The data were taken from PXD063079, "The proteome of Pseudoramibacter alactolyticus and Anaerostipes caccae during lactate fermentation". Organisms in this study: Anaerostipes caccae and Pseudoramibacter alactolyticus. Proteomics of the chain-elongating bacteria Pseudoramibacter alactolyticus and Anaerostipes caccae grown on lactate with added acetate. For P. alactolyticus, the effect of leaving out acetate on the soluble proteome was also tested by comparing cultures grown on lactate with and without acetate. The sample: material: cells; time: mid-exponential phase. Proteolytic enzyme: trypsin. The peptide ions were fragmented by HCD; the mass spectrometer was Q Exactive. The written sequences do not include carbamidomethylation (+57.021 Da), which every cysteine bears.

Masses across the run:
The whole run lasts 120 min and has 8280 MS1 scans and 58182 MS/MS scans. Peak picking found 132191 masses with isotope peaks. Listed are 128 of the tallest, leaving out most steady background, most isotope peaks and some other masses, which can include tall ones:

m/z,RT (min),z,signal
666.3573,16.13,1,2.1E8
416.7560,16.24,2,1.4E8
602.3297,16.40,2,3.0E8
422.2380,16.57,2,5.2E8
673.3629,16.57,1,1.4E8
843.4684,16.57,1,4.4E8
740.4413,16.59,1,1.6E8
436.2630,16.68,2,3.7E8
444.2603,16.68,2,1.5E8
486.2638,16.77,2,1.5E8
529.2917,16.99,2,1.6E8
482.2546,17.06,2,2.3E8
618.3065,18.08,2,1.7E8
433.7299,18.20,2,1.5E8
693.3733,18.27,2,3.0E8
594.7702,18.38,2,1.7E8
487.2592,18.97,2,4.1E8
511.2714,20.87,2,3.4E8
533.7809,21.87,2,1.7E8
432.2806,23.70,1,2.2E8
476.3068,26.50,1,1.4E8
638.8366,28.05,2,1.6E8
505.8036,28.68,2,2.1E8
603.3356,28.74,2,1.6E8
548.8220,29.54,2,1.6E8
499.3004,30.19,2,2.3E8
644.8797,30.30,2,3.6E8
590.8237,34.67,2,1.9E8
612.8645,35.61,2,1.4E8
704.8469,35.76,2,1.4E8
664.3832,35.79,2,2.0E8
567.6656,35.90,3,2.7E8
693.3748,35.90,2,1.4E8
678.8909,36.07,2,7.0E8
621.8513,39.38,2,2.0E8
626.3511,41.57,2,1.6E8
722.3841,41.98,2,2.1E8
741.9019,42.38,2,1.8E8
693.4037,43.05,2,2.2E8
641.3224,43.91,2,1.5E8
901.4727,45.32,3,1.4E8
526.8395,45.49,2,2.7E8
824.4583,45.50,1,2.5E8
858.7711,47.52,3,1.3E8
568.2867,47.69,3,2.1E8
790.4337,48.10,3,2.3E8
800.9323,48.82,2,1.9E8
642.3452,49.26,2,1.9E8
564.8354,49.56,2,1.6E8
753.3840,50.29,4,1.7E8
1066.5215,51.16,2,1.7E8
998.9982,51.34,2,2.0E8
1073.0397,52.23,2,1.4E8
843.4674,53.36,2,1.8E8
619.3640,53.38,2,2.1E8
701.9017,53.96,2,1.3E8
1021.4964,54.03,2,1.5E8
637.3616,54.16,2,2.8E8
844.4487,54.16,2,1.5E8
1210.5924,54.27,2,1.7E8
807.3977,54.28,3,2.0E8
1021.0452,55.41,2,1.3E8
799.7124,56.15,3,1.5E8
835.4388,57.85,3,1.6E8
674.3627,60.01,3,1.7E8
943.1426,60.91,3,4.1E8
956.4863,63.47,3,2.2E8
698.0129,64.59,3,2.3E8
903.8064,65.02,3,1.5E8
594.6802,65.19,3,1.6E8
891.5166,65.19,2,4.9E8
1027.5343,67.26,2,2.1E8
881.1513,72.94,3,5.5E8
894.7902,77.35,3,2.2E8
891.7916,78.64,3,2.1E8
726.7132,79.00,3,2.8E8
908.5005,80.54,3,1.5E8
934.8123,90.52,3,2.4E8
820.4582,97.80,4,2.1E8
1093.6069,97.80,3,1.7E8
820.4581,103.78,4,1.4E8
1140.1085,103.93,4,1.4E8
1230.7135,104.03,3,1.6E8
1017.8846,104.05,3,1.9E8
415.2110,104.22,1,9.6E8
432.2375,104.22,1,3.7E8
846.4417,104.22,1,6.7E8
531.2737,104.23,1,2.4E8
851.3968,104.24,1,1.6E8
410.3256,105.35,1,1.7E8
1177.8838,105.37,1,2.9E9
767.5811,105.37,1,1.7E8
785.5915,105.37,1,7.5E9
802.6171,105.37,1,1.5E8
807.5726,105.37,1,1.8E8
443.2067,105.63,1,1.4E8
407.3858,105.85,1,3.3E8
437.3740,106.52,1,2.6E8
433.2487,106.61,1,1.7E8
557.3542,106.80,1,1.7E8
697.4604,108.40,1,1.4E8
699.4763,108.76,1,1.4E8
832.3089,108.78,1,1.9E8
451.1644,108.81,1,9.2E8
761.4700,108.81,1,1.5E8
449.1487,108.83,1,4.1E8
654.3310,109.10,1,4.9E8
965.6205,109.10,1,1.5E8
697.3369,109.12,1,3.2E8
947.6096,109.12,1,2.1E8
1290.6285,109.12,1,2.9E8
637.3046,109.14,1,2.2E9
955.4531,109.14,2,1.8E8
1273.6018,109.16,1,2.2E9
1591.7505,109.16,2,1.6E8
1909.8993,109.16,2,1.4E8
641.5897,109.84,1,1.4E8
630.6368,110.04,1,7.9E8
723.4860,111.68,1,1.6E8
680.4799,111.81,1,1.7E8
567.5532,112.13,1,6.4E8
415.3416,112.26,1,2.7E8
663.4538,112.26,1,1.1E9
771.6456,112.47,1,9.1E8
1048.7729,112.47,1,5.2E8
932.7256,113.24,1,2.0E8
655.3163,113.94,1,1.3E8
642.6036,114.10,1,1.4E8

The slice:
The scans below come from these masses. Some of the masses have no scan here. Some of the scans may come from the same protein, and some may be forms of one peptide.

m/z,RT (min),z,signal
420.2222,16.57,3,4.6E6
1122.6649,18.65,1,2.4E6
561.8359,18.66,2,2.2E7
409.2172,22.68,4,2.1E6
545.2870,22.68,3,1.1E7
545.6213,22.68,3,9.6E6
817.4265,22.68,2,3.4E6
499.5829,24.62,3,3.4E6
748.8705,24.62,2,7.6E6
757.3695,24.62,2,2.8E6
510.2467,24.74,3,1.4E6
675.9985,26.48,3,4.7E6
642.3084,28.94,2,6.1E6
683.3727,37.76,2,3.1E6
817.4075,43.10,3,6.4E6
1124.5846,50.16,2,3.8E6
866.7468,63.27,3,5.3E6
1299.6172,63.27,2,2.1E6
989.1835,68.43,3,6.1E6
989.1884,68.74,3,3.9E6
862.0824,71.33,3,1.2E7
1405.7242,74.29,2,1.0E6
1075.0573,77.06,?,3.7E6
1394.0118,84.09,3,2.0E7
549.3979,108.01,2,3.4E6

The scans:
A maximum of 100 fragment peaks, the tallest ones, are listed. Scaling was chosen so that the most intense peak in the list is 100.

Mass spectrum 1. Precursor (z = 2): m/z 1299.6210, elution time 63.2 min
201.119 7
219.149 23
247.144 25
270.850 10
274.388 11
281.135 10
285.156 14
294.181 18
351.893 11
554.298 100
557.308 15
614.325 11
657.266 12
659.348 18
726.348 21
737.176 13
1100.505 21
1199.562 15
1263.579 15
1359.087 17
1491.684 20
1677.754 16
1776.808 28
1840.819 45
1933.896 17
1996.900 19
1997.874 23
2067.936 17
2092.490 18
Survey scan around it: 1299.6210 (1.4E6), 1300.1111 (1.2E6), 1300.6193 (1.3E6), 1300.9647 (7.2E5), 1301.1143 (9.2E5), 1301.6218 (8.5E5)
Suggested sequence: FVVNAAGVYADDIYNM(+15.99)IGDPYFK, confident, 99%
Source protein: FAD dependent oxidoreductase (HMP0721_2298, E6MJW3)
Peak identities: a2 219.149; b2 247.144; int VNA 285.156; y2 294.181; y4 554.298; b7 659.348; y6 726.348; y9 1100.505; y10 1263.579; y12 1491.684; y14 1677.754; y15-CH4SO 1776.808; y15 1840.819; y17 1996.900; y18 2067.936

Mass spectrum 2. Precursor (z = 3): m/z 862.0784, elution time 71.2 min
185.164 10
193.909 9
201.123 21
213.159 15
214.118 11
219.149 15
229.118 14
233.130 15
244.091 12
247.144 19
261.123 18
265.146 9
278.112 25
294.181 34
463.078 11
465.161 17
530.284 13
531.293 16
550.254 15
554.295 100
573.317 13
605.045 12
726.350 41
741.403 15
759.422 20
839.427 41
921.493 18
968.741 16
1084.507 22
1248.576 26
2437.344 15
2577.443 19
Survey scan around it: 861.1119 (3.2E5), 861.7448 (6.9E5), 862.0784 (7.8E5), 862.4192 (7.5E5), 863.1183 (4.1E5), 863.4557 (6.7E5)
Suggested sequence: FVVNAAGVYADDIYNMIGDPYFK isolated at M+2, tentative, 45% or FVVNAAGVYADDIYN(+0.98)MIGDPYFK isolated at M+1, tentative, 40% or FVVN(+0.98)AAGVYADDIYNMIGDPYFK isolated at M+1, doubtful, 5%
Source protein: FAD dependent oxidoreductase (HMP0721_2298, E6MJW3)
Peak identities (top candidate): int DI-CO 201.123; int VN 214.118; a2 219.149; int DI 229.118; int PY-CO 233.130; b2 247.144; int PY 261.123; int YN 278.112; y2 294.181; int YADD 465.161; b5 531.293; y4 554.295; y6 726.350; b8-NH3 741.403; y7 839.427; b9 921.493; y9 1084.507

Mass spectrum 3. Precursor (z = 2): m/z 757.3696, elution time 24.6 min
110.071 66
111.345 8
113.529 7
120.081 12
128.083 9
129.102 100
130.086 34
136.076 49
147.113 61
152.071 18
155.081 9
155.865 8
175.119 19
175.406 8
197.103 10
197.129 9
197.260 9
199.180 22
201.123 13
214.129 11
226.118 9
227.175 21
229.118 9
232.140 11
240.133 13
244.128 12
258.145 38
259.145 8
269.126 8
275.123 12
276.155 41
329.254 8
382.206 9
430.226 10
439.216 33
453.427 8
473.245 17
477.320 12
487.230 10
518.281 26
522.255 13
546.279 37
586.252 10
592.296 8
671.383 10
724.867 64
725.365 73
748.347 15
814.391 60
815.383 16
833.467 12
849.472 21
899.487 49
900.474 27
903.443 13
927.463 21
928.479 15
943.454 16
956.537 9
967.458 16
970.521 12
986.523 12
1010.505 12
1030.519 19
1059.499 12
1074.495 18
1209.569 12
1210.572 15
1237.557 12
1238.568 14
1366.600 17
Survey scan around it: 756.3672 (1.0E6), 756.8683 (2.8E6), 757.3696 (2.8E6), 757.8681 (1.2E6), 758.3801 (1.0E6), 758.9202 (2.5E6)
Suggested sequence: GRFNAPGNIM(+15.99)YEK isolated at M+1, confident, 99%
Source protein: FAD dependent oxidoreductase (HMP0721_2298, E6MJW3)
Peak identities: imm. F 120.081; y1-H2O 129.102; y1-NH3 130.086; imm. Y 136.076; y1 147.113; b2-NH3 197.103; b2 214.129; int APG 226.118; y2-H2O 258.145; int PGN 269.126; y2 276.155; int PGNI 382.206; y3 439.216; a5 518.281; y4-CH4SO 522.255; b5 546.279; y4 586.252; prec-CH4SO 2+ 724.867; prec-CH4SO 2+ isotope 725.365; prec-NH3 2+ 748.347; b8 814.391; a9 899.487; b9 927.463; y8 967.458; b10 1074.495; b11 1237.557; b11 isotope 1238.568; b12 1366.600

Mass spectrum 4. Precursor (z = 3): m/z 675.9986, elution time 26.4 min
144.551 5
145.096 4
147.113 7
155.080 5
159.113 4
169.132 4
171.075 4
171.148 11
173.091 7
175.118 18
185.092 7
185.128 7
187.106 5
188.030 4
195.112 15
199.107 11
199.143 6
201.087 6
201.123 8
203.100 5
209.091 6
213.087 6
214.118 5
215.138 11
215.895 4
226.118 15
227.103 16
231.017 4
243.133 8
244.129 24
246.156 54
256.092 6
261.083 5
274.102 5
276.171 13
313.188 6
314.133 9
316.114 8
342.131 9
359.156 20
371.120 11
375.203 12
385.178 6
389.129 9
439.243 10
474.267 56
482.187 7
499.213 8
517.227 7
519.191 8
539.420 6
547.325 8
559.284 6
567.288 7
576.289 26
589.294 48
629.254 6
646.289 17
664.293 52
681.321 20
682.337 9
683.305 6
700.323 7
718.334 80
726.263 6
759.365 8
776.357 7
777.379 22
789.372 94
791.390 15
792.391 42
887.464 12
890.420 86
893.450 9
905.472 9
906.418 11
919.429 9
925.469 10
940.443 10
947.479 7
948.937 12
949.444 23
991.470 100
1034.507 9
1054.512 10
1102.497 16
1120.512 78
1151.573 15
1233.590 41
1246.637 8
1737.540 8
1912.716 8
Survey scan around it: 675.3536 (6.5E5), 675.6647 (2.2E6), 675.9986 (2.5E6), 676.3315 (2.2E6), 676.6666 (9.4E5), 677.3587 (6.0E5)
Suggested sequence: KDDGTFKIETTAEDVEAR isolated at M+1, confident, 99%
Source protein: FAD dependent oxidoreductase (HMP0721_2298, E6MJW3)
Peak identities: int TA-CO 145.096; int TA-H2O 155.080; b3-H2O 2+ 171.075; int TA 173.091; y1 175.118; int TT-H2O 185.092; int AE 201.087; int TT 203.100; int IE-CO 215.138; b2-H2O 226.118; b2-NH3 227.103; int IE 243.133; b2 244.129; y2 246.156; int DGT-H2O 256.092; int DGT 274.102; int FK 276.171; int AED 316.114; b3-NH3 342.131; b3 359.156; y3 375.203; int DDGT 389.129; y4 474.267; b5-H2O 499.213; b5 517.227; b10-H2O 2+ 559.284; y5 589.294; b6-H2O 646.289; b6 664.293; y6-H2O 700.323; y6 718.334; b14 2+ 776.357; y7 789.372; b7 792.391; b8-H2O 887.464; y8 890.420; b8 905.472; y17-NH3 2+ 940.443; y17 2+ 948.937; y17 2+ isotope 949.444; y9 991.470; b9 1034.507; y10-H2O 1102.497; y10 1120.512; y11 1233.590

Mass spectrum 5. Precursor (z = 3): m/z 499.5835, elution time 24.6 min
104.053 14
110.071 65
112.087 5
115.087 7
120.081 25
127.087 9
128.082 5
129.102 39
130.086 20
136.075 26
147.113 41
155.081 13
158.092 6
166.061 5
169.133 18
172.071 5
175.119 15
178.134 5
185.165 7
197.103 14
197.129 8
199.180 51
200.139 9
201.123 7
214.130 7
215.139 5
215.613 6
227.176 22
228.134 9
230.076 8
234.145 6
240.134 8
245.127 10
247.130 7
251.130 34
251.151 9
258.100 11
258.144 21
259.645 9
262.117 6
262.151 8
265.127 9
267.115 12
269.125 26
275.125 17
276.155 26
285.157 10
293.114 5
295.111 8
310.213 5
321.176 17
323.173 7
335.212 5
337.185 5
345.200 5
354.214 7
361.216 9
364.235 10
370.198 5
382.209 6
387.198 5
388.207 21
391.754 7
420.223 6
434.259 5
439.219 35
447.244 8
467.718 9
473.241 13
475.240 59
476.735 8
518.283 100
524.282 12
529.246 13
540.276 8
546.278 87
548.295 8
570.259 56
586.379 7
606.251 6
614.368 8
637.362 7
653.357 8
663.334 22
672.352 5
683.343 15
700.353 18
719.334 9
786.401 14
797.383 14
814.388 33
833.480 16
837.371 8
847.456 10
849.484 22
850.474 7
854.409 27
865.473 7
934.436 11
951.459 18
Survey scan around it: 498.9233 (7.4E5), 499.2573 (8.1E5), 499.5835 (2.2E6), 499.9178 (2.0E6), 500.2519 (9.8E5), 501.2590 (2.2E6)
Suggested sequence: GRFNAPGNIMYEK, confident, 99%
Source protein: FAD dependent oxidoreductase (HMP0721_2298, E6MJW3)
Peak identities: imm. M 104.053; imm. R-NH3 112.087; imm. F 120.081; y1-H2O 129.102; y1-NH3 130.086; imm. Y 136.075; y1 147.113; b2-NH3 197.103; b2 214.130; y2-H2O 258.144; b5-NH3 2+ 265.127; int PGN 269.125; y2 276.155; int GNI 285.157; int PGNI 382.209; y3 439.219; a4 447.244; y8-NH3 2+ 467.718; b4 475.240; a5 518.283; b5-NH3 529.246; b5 546.278; y4 570.259; a7 672.352; y5 683.343; b7 700.353; a8 786.401; y6 797.383; b8 814.388; y7 854.409; y8-NH3 934.436; y8 951.459

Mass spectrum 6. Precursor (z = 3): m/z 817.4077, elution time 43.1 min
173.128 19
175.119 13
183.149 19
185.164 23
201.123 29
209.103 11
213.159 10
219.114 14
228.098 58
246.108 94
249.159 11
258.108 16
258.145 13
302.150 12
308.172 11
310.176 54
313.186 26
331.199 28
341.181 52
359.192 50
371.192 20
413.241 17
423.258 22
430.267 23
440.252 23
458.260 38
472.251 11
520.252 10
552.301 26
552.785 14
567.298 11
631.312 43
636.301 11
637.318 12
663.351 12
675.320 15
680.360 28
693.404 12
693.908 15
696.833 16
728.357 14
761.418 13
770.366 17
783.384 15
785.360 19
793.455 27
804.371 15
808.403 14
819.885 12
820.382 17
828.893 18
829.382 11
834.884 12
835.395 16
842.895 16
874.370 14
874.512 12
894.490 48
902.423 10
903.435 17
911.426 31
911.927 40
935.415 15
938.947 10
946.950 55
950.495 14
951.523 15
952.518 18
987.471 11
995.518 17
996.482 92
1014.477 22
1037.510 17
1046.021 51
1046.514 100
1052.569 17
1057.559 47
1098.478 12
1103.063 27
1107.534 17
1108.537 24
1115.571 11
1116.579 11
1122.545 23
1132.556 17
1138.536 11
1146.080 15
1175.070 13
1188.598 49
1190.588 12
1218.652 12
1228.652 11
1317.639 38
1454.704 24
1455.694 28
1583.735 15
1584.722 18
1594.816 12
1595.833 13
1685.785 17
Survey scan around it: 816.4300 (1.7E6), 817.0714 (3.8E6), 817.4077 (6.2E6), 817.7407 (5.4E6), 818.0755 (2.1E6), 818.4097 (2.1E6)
Suggested sequence: TGSLVVAHTEHEMYTLQELYK isolated at M+1, confident, 99%
Source protein: FAD dependent oxidoreductase (HMP0721_2298, E6MJW3)
Peak identities: int SL-CO 173.128; int LV-CO 185.164; int SL 201.123; int AH 209.103; int LV 213.159; b3-H2O 228.098; b3 246.108; int QE 258.108; int GSL 258.145; int VAH 308.172; y2 310.176; a4 331.199; b4-H2O 341.181; b4 359.192; int LQE 371.192; y3 423.258; a5 430.267; b5-H2O 440.252; b5 458.260; y4 552.301; b12 2+ 631.312; y5 680.360; b13 2+ 696.833; y6 793.455; b15-H2O 2+ 819.885; b15-H2O 2+ isotope 820.382; b15 2+ 828.893; y13 2+ 842.895; y7 894.490; y14-H2O 2+ 902.423; y14 2+ 911.426; y14 2+ isotope 911.927; y15 2+ 946.950; y16-H2O 2+ 987.471; b10 995.518; y16 2+ 996.482; y17-NH3 2+ 1037.510; y17 2+ 1046.021; y17 2+ isotope 1046.514; y8 1057.559; b11 1132.556; y19 2+ 1146.080; y9 1188.598; y10 1317.639; y11 1454.704; y12 1583.735

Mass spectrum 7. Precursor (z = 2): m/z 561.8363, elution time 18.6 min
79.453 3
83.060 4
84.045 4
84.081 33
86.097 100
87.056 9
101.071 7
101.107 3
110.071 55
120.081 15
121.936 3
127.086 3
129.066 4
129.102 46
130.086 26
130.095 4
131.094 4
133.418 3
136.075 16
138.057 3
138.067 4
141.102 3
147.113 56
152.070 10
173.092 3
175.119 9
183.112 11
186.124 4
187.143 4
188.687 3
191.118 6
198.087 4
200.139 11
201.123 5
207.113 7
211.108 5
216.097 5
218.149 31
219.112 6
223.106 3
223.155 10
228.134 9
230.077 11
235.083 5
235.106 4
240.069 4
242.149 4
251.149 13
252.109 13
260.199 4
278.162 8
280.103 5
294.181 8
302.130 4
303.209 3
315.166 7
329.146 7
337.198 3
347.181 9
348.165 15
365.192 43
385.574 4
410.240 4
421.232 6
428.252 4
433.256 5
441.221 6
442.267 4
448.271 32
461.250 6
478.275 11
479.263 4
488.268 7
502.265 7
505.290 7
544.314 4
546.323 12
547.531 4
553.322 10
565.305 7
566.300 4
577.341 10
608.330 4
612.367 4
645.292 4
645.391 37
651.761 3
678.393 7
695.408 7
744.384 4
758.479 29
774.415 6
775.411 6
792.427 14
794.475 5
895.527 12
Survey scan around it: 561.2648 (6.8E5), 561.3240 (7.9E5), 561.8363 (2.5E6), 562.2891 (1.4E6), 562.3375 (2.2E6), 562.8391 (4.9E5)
Suggested sequence: LNHLVTNIAK, confident, 99%
Source protein: FAD dependent oxidoreductase (HMP0721_2298, E6MJW3)
Peak identities: imm. K-NH3 84.081; imm. L/I 86.097; imm. N 87.056; imm. K 101.107; imm. H 110.071; y1-H2O 129.102; y1-NH3 130.086; y1 147.113; int TN-H2O 198.087; a2 200.139; y2-NH3 201.123; b2-NH3 211.108; int TN 216.097; y2 218.149; int HL-CO 223.155; b2 228.134; int HL 251.149; int NH 252.109; int VTN 315.166; a3 337.198; b3-H2O 347.181; b3-NH3 348.165; b3 365.192; y4-NH3 428.252; y8 2+ 448.271; b4-NH3 461.250; b4 478.275; y9 2+ 505.290; y5 546.323; prec-NH3 2+ 553.322; b5 577.341; y6 645.391; b6 678.393; y7 758.479; b7-H2O 774.415; b7-NH3 775.411; b7 792.427; y8 895.527

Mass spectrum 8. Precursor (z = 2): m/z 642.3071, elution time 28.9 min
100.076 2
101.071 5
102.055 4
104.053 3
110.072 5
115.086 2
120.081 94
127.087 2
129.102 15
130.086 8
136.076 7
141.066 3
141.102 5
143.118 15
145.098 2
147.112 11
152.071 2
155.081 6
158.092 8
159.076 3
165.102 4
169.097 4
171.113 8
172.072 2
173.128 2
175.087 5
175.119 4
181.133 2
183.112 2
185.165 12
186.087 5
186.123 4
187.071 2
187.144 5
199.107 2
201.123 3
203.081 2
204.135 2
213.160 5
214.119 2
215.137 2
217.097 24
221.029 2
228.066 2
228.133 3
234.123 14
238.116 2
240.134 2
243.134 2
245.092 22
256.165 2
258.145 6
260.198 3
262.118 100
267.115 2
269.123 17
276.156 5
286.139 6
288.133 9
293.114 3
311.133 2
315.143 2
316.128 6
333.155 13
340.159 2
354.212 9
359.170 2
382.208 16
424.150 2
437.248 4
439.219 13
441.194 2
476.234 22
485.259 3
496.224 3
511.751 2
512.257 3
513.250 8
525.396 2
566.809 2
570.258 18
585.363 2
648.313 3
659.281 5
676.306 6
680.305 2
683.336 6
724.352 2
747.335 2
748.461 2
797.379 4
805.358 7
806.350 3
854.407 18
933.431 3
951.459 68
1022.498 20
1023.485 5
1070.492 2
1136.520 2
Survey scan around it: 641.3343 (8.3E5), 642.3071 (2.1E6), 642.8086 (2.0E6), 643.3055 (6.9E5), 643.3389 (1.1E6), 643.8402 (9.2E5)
Relative to scan 5, this peptide measures about 213.13 Da lighter. Recurring here: that scan's y1, y2, y3, y4, y5, y6, y7 and y8. Shifted by that mass: scan 5's b4 to 262.118 (b2 here), b5 to 333.155 (b3 here).
Suggested sequence: FNAPGNIMYEK, confident, 99%
Source protein: FAD dependent oxidoreductase (HMP0721_2298, E6MJW3)
Peak identities: imm. E 102.055; imm. M 104.053; imm. F 120.081; int PG-CO 127.087; y1-H2O 129.102; y1-NH3 130.086; imm. Y 136.076; int AP-CO 141.102; y1 147.112; int PG 155.081; int NA-CO 158.092; int AP 169.097; int GN 172.072; int NA 186.087; int NI 228.133; a2 234.123; b2-NH3 245.092; y2-H2O 258.145; b2 262.118; int PGN 269.123; y2 276.156; int YE 293.114; b3-H2O 315.143; b3-NH3 316.128; b3 333.155; int NAPG 340.159; int PGNI 382.208; int MYE 424.150; y3 439.219; y8 2+ 476.234; y9 2+ 511.751; int PGNIM 513.250; y4 570.258; int PGNIMY 676.306; y5 683.336; y6 797.379; y7 854.407; y8 951.459; y9 1022.498

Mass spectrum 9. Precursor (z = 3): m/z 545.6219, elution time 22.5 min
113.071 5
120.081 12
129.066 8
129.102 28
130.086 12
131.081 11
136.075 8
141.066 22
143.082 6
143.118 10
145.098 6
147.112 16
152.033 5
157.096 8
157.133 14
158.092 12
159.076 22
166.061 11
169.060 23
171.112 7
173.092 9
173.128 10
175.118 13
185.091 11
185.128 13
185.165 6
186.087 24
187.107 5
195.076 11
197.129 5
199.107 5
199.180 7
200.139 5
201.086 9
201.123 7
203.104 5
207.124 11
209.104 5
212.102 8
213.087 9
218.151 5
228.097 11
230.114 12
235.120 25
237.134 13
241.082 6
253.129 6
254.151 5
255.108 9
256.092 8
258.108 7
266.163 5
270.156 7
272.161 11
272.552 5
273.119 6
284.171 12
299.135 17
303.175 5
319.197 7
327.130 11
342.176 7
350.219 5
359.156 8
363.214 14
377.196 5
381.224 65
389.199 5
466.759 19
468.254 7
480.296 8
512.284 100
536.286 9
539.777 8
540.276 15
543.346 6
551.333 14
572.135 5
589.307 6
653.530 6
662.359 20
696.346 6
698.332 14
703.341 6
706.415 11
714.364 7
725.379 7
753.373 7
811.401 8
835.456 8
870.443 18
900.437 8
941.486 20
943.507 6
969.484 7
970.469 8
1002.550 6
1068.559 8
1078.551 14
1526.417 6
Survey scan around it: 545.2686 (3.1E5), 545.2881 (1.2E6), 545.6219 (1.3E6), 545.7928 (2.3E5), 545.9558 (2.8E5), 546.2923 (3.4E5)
Suggested sequence: ANSAIVHAGFDAVPHK isolated at M+1, confident, 99%
Source protein: FAD dependent oxidoreductase (HMP0721_2298, E6MJW3)
Peak identities: imm. F 120.081; y1-H2O 129.102; y1-NH3 130.086; y1 147.112; a2 158.092; b2-NH3 169.060; b2 186.087; int SAI-H2O 254.151; b3-H2O 255.108; b3-NH3 256.092; int SAI 272.161; b3 273.119; y2 284.171; b4-NH3 327.130; int IVH 350.219; y3-H2O 363.214; y3 381.224; y4 480.296; y10 2+ 539.777; y10 2+ isotope 540.276; y5 551.333; y11 2+ 589.307; y8 870.443; y9 941.486; y10 1078.551

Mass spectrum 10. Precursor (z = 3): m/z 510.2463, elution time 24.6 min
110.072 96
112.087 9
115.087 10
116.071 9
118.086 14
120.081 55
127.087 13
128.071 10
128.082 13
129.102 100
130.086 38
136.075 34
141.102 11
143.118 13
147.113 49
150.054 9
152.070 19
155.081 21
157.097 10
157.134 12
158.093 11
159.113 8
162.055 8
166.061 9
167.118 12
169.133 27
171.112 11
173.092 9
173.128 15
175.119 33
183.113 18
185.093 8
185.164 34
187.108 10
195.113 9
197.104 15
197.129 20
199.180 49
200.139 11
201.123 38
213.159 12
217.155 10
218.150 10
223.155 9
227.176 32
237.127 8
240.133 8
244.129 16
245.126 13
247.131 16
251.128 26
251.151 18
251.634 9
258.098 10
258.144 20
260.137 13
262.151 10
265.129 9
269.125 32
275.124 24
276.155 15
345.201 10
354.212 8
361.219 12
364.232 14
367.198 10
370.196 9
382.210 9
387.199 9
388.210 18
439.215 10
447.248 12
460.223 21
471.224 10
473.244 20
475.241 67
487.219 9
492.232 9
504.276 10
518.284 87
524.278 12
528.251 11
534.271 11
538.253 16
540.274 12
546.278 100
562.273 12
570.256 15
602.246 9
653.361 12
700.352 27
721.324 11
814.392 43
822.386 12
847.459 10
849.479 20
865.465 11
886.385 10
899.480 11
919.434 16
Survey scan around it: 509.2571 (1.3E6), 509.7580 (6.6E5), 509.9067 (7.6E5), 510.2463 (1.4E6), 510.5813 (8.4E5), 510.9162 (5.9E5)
Relative to scan 5, the neutral mass is about 31.99 Da heavier. Shared peaks include scan 5's b4, b5, b7, b8, y1, y2 and y3. Shifted by that mass: that scan's y4 to 602.246, y7 to 886.385.
Suggested sequence: GRFNAPGNIM(+31.99)YEK, fairly confident, 85%
Source protein: FAD dependent oxidoreductase (HMP0721_2298, E6MJW3)
Peak identities: imm. R-NH3 112.087; imm. F 120.081; y1-H2O 129.102; y1-NH3 130.086; imm. Y 136.075; y1 147.113; b2-NH3 197.104; y2-H2O 258.144; b5-NH3 2+ 265.129; int PGN 269.125; y2 276.155; int PGNI 382.210; y3 439.215; a4 447.248; b4 475.241; y8 2+ 492.232; a5 518.284; b5 546.278; y4 602.246; b7 700.352; b8 814.392; y7 886.385

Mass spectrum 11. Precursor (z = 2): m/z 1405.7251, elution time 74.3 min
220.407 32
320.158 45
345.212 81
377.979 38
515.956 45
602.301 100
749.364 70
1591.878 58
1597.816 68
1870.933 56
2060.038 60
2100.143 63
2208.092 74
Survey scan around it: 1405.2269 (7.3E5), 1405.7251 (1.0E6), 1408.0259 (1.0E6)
Suggested sequence: GVYFIFDKEIGDLVHN(+0.98)VIFPCPTK isolated at M+1, tentative, 55% or GVYFIFDKEIGDLVHNVIFPCPTK isolated at M+2, doubtful, 5%
Source protein: FAD dependent oxidoreductase (HMP0721_2298, E6MJW3), if the peptide is right
Peak identities (top candidate): b3 320.158; y3 345.212; y5 602.301; y6 749.364; y14 1597.816

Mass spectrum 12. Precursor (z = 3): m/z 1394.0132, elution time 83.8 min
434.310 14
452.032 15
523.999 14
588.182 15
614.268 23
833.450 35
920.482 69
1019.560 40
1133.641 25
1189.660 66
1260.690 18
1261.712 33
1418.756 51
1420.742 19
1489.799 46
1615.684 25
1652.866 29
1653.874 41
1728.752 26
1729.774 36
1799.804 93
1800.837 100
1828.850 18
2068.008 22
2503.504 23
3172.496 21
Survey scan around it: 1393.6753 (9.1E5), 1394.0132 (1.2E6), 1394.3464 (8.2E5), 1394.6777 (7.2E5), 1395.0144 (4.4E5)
Suggested sequence: ILFEDEVHEMEENLAPDICGALYAGTAGLVSPYELGVR isolated at M+2, fairly confident, 90%
Source protein: FAD dependent oxidoreductase (HMP0721_2298, E6MJW3)
Peak identities: y7 833.450; y8 920.482; y9 1019.560; y11 1189.660; y12 1260.690; y14 1418.756; y15 1489.799; b13 1615.684; y16 1652.866; y16 isotope 1653.874; b14 1728.752; b15 1799.804

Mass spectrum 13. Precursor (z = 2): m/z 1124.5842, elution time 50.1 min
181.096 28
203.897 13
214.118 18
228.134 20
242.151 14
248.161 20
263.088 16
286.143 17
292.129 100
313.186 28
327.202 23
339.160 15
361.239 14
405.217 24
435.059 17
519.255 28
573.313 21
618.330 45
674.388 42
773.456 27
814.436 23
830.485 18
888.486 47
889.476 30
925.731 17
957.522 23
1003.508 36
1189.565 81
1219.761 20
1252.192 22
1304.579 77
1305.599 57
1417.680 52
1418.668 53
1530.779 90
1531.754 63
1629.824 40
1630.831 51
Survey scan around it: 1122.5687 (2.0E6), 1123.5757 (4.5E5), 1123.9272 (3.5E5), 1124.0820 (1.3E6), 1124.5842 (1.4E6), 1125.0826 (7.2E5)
Suggested sequence: YQLNVVLLDGEN(+0.98)DVANQITK isolated at M+1, fairly confident, 90%
Source protein: FAD dependent oxidoreductase (HMP0721_2298, E6MJW3)
Peak identities: int NV 214.118; int LN 228.134; int QL 242.151; y2 248.161; b2 292.129; int NVV 313.186; int LNV 327.202; y3 361.239; b3 405.217; b4 519.255; b5 618.330; y6 674.388; y7 773.456; b7 830.485; y8 888.486; y9 1003.508; y11 1189.565; y12 1304.579; y13 1417.680; y14 1530.779; y15 1629.824; y15 isotope 1630.831

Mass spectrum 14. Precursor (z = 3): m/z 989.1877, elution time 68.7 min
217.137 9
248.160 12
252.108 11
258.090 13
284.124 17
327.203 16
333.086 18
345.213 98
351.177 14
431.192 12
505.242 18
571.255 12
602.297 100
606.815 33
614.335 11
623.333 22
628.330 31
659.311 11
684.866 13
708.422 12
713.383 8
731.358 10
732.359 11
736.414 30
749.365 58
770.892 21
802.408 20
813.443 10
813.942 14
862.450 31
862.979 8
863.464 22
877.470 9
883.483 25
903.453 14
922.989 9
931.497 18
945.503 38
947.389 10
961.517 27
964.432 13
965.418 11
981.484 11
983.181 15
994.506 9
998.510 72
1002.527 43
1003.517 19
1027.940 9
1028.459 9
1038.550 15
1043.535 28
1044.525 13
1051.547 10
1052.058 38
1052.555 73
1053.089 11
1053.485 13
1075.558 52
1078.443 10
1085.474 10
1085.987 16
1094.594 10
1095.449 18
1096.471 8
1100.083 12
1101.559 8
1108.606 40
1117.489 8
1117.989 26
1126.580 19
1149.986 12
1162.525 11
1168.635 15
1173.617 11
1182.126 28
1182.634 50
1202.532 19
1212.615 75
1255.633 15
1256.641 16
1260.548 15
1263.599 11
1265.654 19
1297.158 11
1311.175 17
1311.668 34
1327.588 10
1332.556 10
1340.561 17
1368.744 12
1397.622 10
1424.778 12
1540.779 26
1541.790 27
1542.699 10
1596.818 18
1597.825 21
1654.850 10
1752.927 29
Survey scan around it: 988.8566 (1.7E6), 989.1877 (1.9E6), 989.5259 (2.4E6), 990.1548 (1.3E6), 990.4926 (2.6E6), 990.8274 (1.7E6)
Suggested sequence: RGVYFIFDKEIGDLVHNVIFPCPTK isolated at M+1, confident, 99%
Source protein: FAD dependent oxidoreductase (HMP0721_2298, E6MJW3)
Peak identities: y2 248.160; int HN 252.108; int PC 258.090; y3-H2O 327.203; y3 345.213; int VHN 351.177; y4 505.242; y5 602.297; y10 2+ 606.815; b5 623.333; b10 2+ 628.330; b11 2+ 684.866; a6 708.422; b12 2+ 713.383; y6-H2O 731.358; y6-H2O isotope 732.359; b6 736.414; y6 749.365; b13 2+ 770.892; y7 862.450; b7 883.483; b16 2+ 945.503; y8 961.517; b8-NH3 981.484; prec-NH3 3+ 983.181; b8 998.510; b17 2+ 1002.527; b18-NH3 2+ 1043.535; b18 2+ 1052.058; b18 2+ isotope 1052.555; y9 1075.558; b19-NH3 2+ 1100.083; b19 2+ 1108.606; b20-NH3 2+ 1173.617; b20 2+ 1182.126; b20 2+ isotope 1182.634; y10 1212.615; b10 1255.633; b10 isotope 1256.641; y11 1311.668; b11 1368.744; y12 1424.778; b13 1540.779; b13 isotope 1541.790; y14 1596.818; y14 isotope 1597.825; b15 1752.927

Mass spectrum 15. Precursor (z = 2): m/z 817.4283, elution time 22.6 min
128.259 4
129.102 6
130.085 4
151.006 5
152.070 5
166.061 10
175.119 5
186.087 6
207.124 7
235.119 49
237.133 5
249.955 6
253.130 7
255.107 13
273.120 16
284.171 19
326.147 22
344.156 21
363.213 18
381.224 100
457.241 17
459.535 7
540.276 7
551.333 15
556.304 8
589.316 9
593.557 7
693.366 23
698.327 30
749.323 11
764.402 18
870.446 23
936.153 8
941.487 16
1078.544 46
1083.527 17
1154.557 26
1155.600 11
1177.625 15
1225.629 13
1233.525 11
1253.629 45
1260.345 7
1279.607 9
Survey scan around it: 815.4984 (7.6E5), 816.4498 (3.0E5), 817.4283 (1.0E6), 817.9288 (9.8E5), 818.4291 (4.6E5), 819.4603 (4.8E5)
Suggested sequence: ANSAIVHAGFDAVPHK, confident, 99%
Source protein: FAD dependent oxidoreductase (HMP0721_2298, E6MJW3)
Peak identities: y1-H2O 129.102; y1-NH3 130.085; b2 186.087; int PH-CO 207.124; int PH 235.119; int VH 237.133; b3-H2O 255.107; b3 273.120; y2 284.171; b4-H2O 326.147; b4 344.156; y3-H2O 363.213; y3 381.224; b5 457.241; y5 551.333; b6 556.304; y11 2+ 589.316; b7 693.366; b8 764.402; y8 870.446; y9 941.487; y10 1078.544; b11 1083.527; b12 1154.557; y11 1177.625; a13 1225.629; b13 1253.629

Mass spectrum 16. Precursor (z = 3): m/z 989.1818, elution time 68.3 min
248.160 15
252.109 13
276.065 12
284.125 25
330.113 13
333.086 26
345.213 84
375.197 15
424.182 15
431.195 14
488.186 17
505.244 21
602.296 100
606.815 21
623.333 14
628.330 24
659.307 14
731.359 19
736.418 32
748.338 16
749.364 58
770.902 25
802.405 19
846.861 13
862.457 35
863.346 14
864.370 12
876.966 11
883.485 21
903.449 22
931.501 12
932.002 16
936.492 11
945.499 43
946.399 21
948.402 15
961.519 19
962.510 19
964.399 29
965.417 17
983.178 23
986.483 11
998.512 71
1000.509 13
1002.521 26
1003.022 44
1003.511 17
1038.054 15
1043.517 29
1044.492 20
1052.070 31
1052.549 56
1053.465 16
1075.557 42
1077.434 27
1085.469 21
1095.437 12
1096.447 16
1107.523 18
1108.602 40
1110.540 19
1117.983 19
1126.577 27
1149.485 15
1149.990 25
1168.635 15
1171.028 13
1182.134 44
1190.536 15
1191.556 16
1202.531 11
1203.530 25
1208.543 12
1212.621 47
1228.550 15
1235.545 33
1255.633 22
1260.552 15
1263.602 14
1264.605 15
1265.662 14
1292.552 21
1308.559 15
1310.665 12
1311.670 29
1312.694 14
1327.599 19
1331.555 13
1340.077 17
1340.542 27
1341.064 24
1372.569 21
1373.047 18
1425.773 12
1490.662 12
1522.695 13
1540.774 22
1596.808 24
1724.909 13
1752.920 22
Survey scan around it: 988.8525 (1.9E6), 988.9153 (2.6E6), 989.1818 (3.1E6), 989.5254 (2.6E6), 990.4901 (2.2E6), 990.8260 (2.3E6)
Suggested sequence: RGVYFIFDKEIGDLVHNVIFPCPTK isolated at M+1, fairly confident, 90%
Source protein: FAD dependent oxidoreductase (HMP0721_2298, E6MJW3)
Peak identities: y2 248.160; int HN 252.109; y3 345.213; y4 505.244; y5 602.296; y10 2+ 606.815; b5 623.333; b10 2+ 628.330; y6-H2O 731.359; b6 736.418; y6 749.364; b13 2+ 770.902; y7 862.457; b15 2+ 876.966; b7 883.485; b16-H2O 2+ 936.492; b16 2+ 945.499; y8 961.519; prec-NH3 3+ 983.178; b8 998.512; b17 2+ 1002.521; b17 2+ isotope 1003.022; b18 2+ 1052.070; y9 1075.557; b19 2+ 1108.602; b20 2+ 1182.134; y10 1212.621; b10 1255.633; b22 2+ 1310.665; y11 1311.670; b12 1425.773; b13 1540.774; y14 1596.808; b15 1752.920

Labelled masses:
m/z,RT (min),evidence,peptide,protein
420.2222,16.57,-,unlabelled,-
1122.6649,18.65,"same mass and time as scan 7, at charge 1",LNHLVTNIAK,FAD dependent oxidoreductase (E6MJW3)
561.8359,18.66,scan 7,LNHLVTNIAK,FAD dependent oxidoreductase (E6MJW3)
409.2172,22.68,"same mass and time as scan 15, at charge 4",ANSAIVHAGFDAVPHK,FAD dependent oxidoreductase (E6MJW3)
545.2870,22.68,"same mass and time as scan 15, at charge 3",ANSAIVHAGFDAVPHK,FAD dependent oxidoreductase (E6MJW3)
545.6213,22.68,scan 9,ANSAIVHAGFDAVPHK isolated at M+1,FAD dependent oxidoreductase (E6MJW3)
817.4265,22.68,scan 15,ANSAIVHAGFDAVPHK,FAD dependent oxidoreductase (E6MJW3)
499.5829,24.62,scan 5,GRFNAPGNIMYEK,FAD dependent oxidoreductase (E6MJW3)
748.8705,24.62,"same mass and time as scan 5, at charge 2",GRFNAPGNIMYEK,FAD dependent oxidoreductase (E6MJW3)
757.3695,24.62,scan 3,GRFNAPGNIM(+15.99)YEK isolated at M+1,FAD dependent oxidoreductase (E6MJW3)
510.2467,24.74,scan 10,GRFNAPGNIM(+31.99)YEK,FAD dependent oxidoreductase (E6MJW3)
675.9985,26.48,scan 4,KDDGTFKIETTAEDVEAR isolated at M+1,FAD dependent oxidoreductase (E6MJW3)
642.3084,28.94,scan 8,FNAPGNIMYEK,FAD dependent oxidoreductase (E6MJW3)
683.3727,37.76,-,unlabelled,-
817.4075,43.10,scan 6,TGSLVVAHTEHEMYTLQELYK isolated at M+1,FAD dependent oxidoreductase (E6MJW3)
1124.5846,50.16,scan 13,YQLNVVLLDGEN(+0.98)DVANQITK isolated at M+1,FAD dependent oxidoreductase (E6MJW3)
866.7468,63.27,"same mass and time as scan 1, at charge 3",FVVNAAGVYADDIYNM(+15.99)IGDPYFK,FAD dependent oxidoreductase (E6MJW3)
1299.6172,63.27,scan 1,FVVNAAGVYADDIYNM(+15.99)IGDPYFK,FAD dependent oxidoreductase (E6MJW3)
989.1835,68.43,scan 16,RGVYFIFDKEIGDLVHNVIFPCPTK isolated at M+1,FAD dependent oxidoreductase (E6MJW3)
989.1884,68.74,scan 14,RGVYFIFDKEIGDLVHNVIFPCPTK isolated at M+1,FAD dependent oxidoreductase (E6MJW3)
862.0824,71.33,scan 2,FVVNAAGVYADDIYNMIGDPYFK isolated at M+2 (uncertain),FAD dependent oxidoreductase (E6MJW3)
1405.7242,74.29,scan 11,GVYFIFDKEIGDLVHN(+0.98)VIFPCPTK isolated at M+1 (uncertain),"FAD dependent oxidoreductase (E6MJW3), if the peptide is right"
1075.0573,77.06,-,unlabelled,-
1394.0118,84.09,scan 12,ILFEDEVHEMEENLAPDICGALYAGTAGLVSPYELGVR isolated at M+2,FAD dependent oxidoreductase (E6MJW3)
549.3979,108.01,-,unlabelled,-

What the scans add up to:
- Scans 1, 2, 3, 4, 5, 6, 7, 8, 9, 10, 12, 13, 14, 15 and 16: 10 peptides of FAD dependent oxidoreductase (HMP0721_2298, E6MJW3). These scans cover residues 44-79, 82-94, 106-126, 138-175, 189-239 and 244-268 of its 514 residues. Scan 11 may belong here too.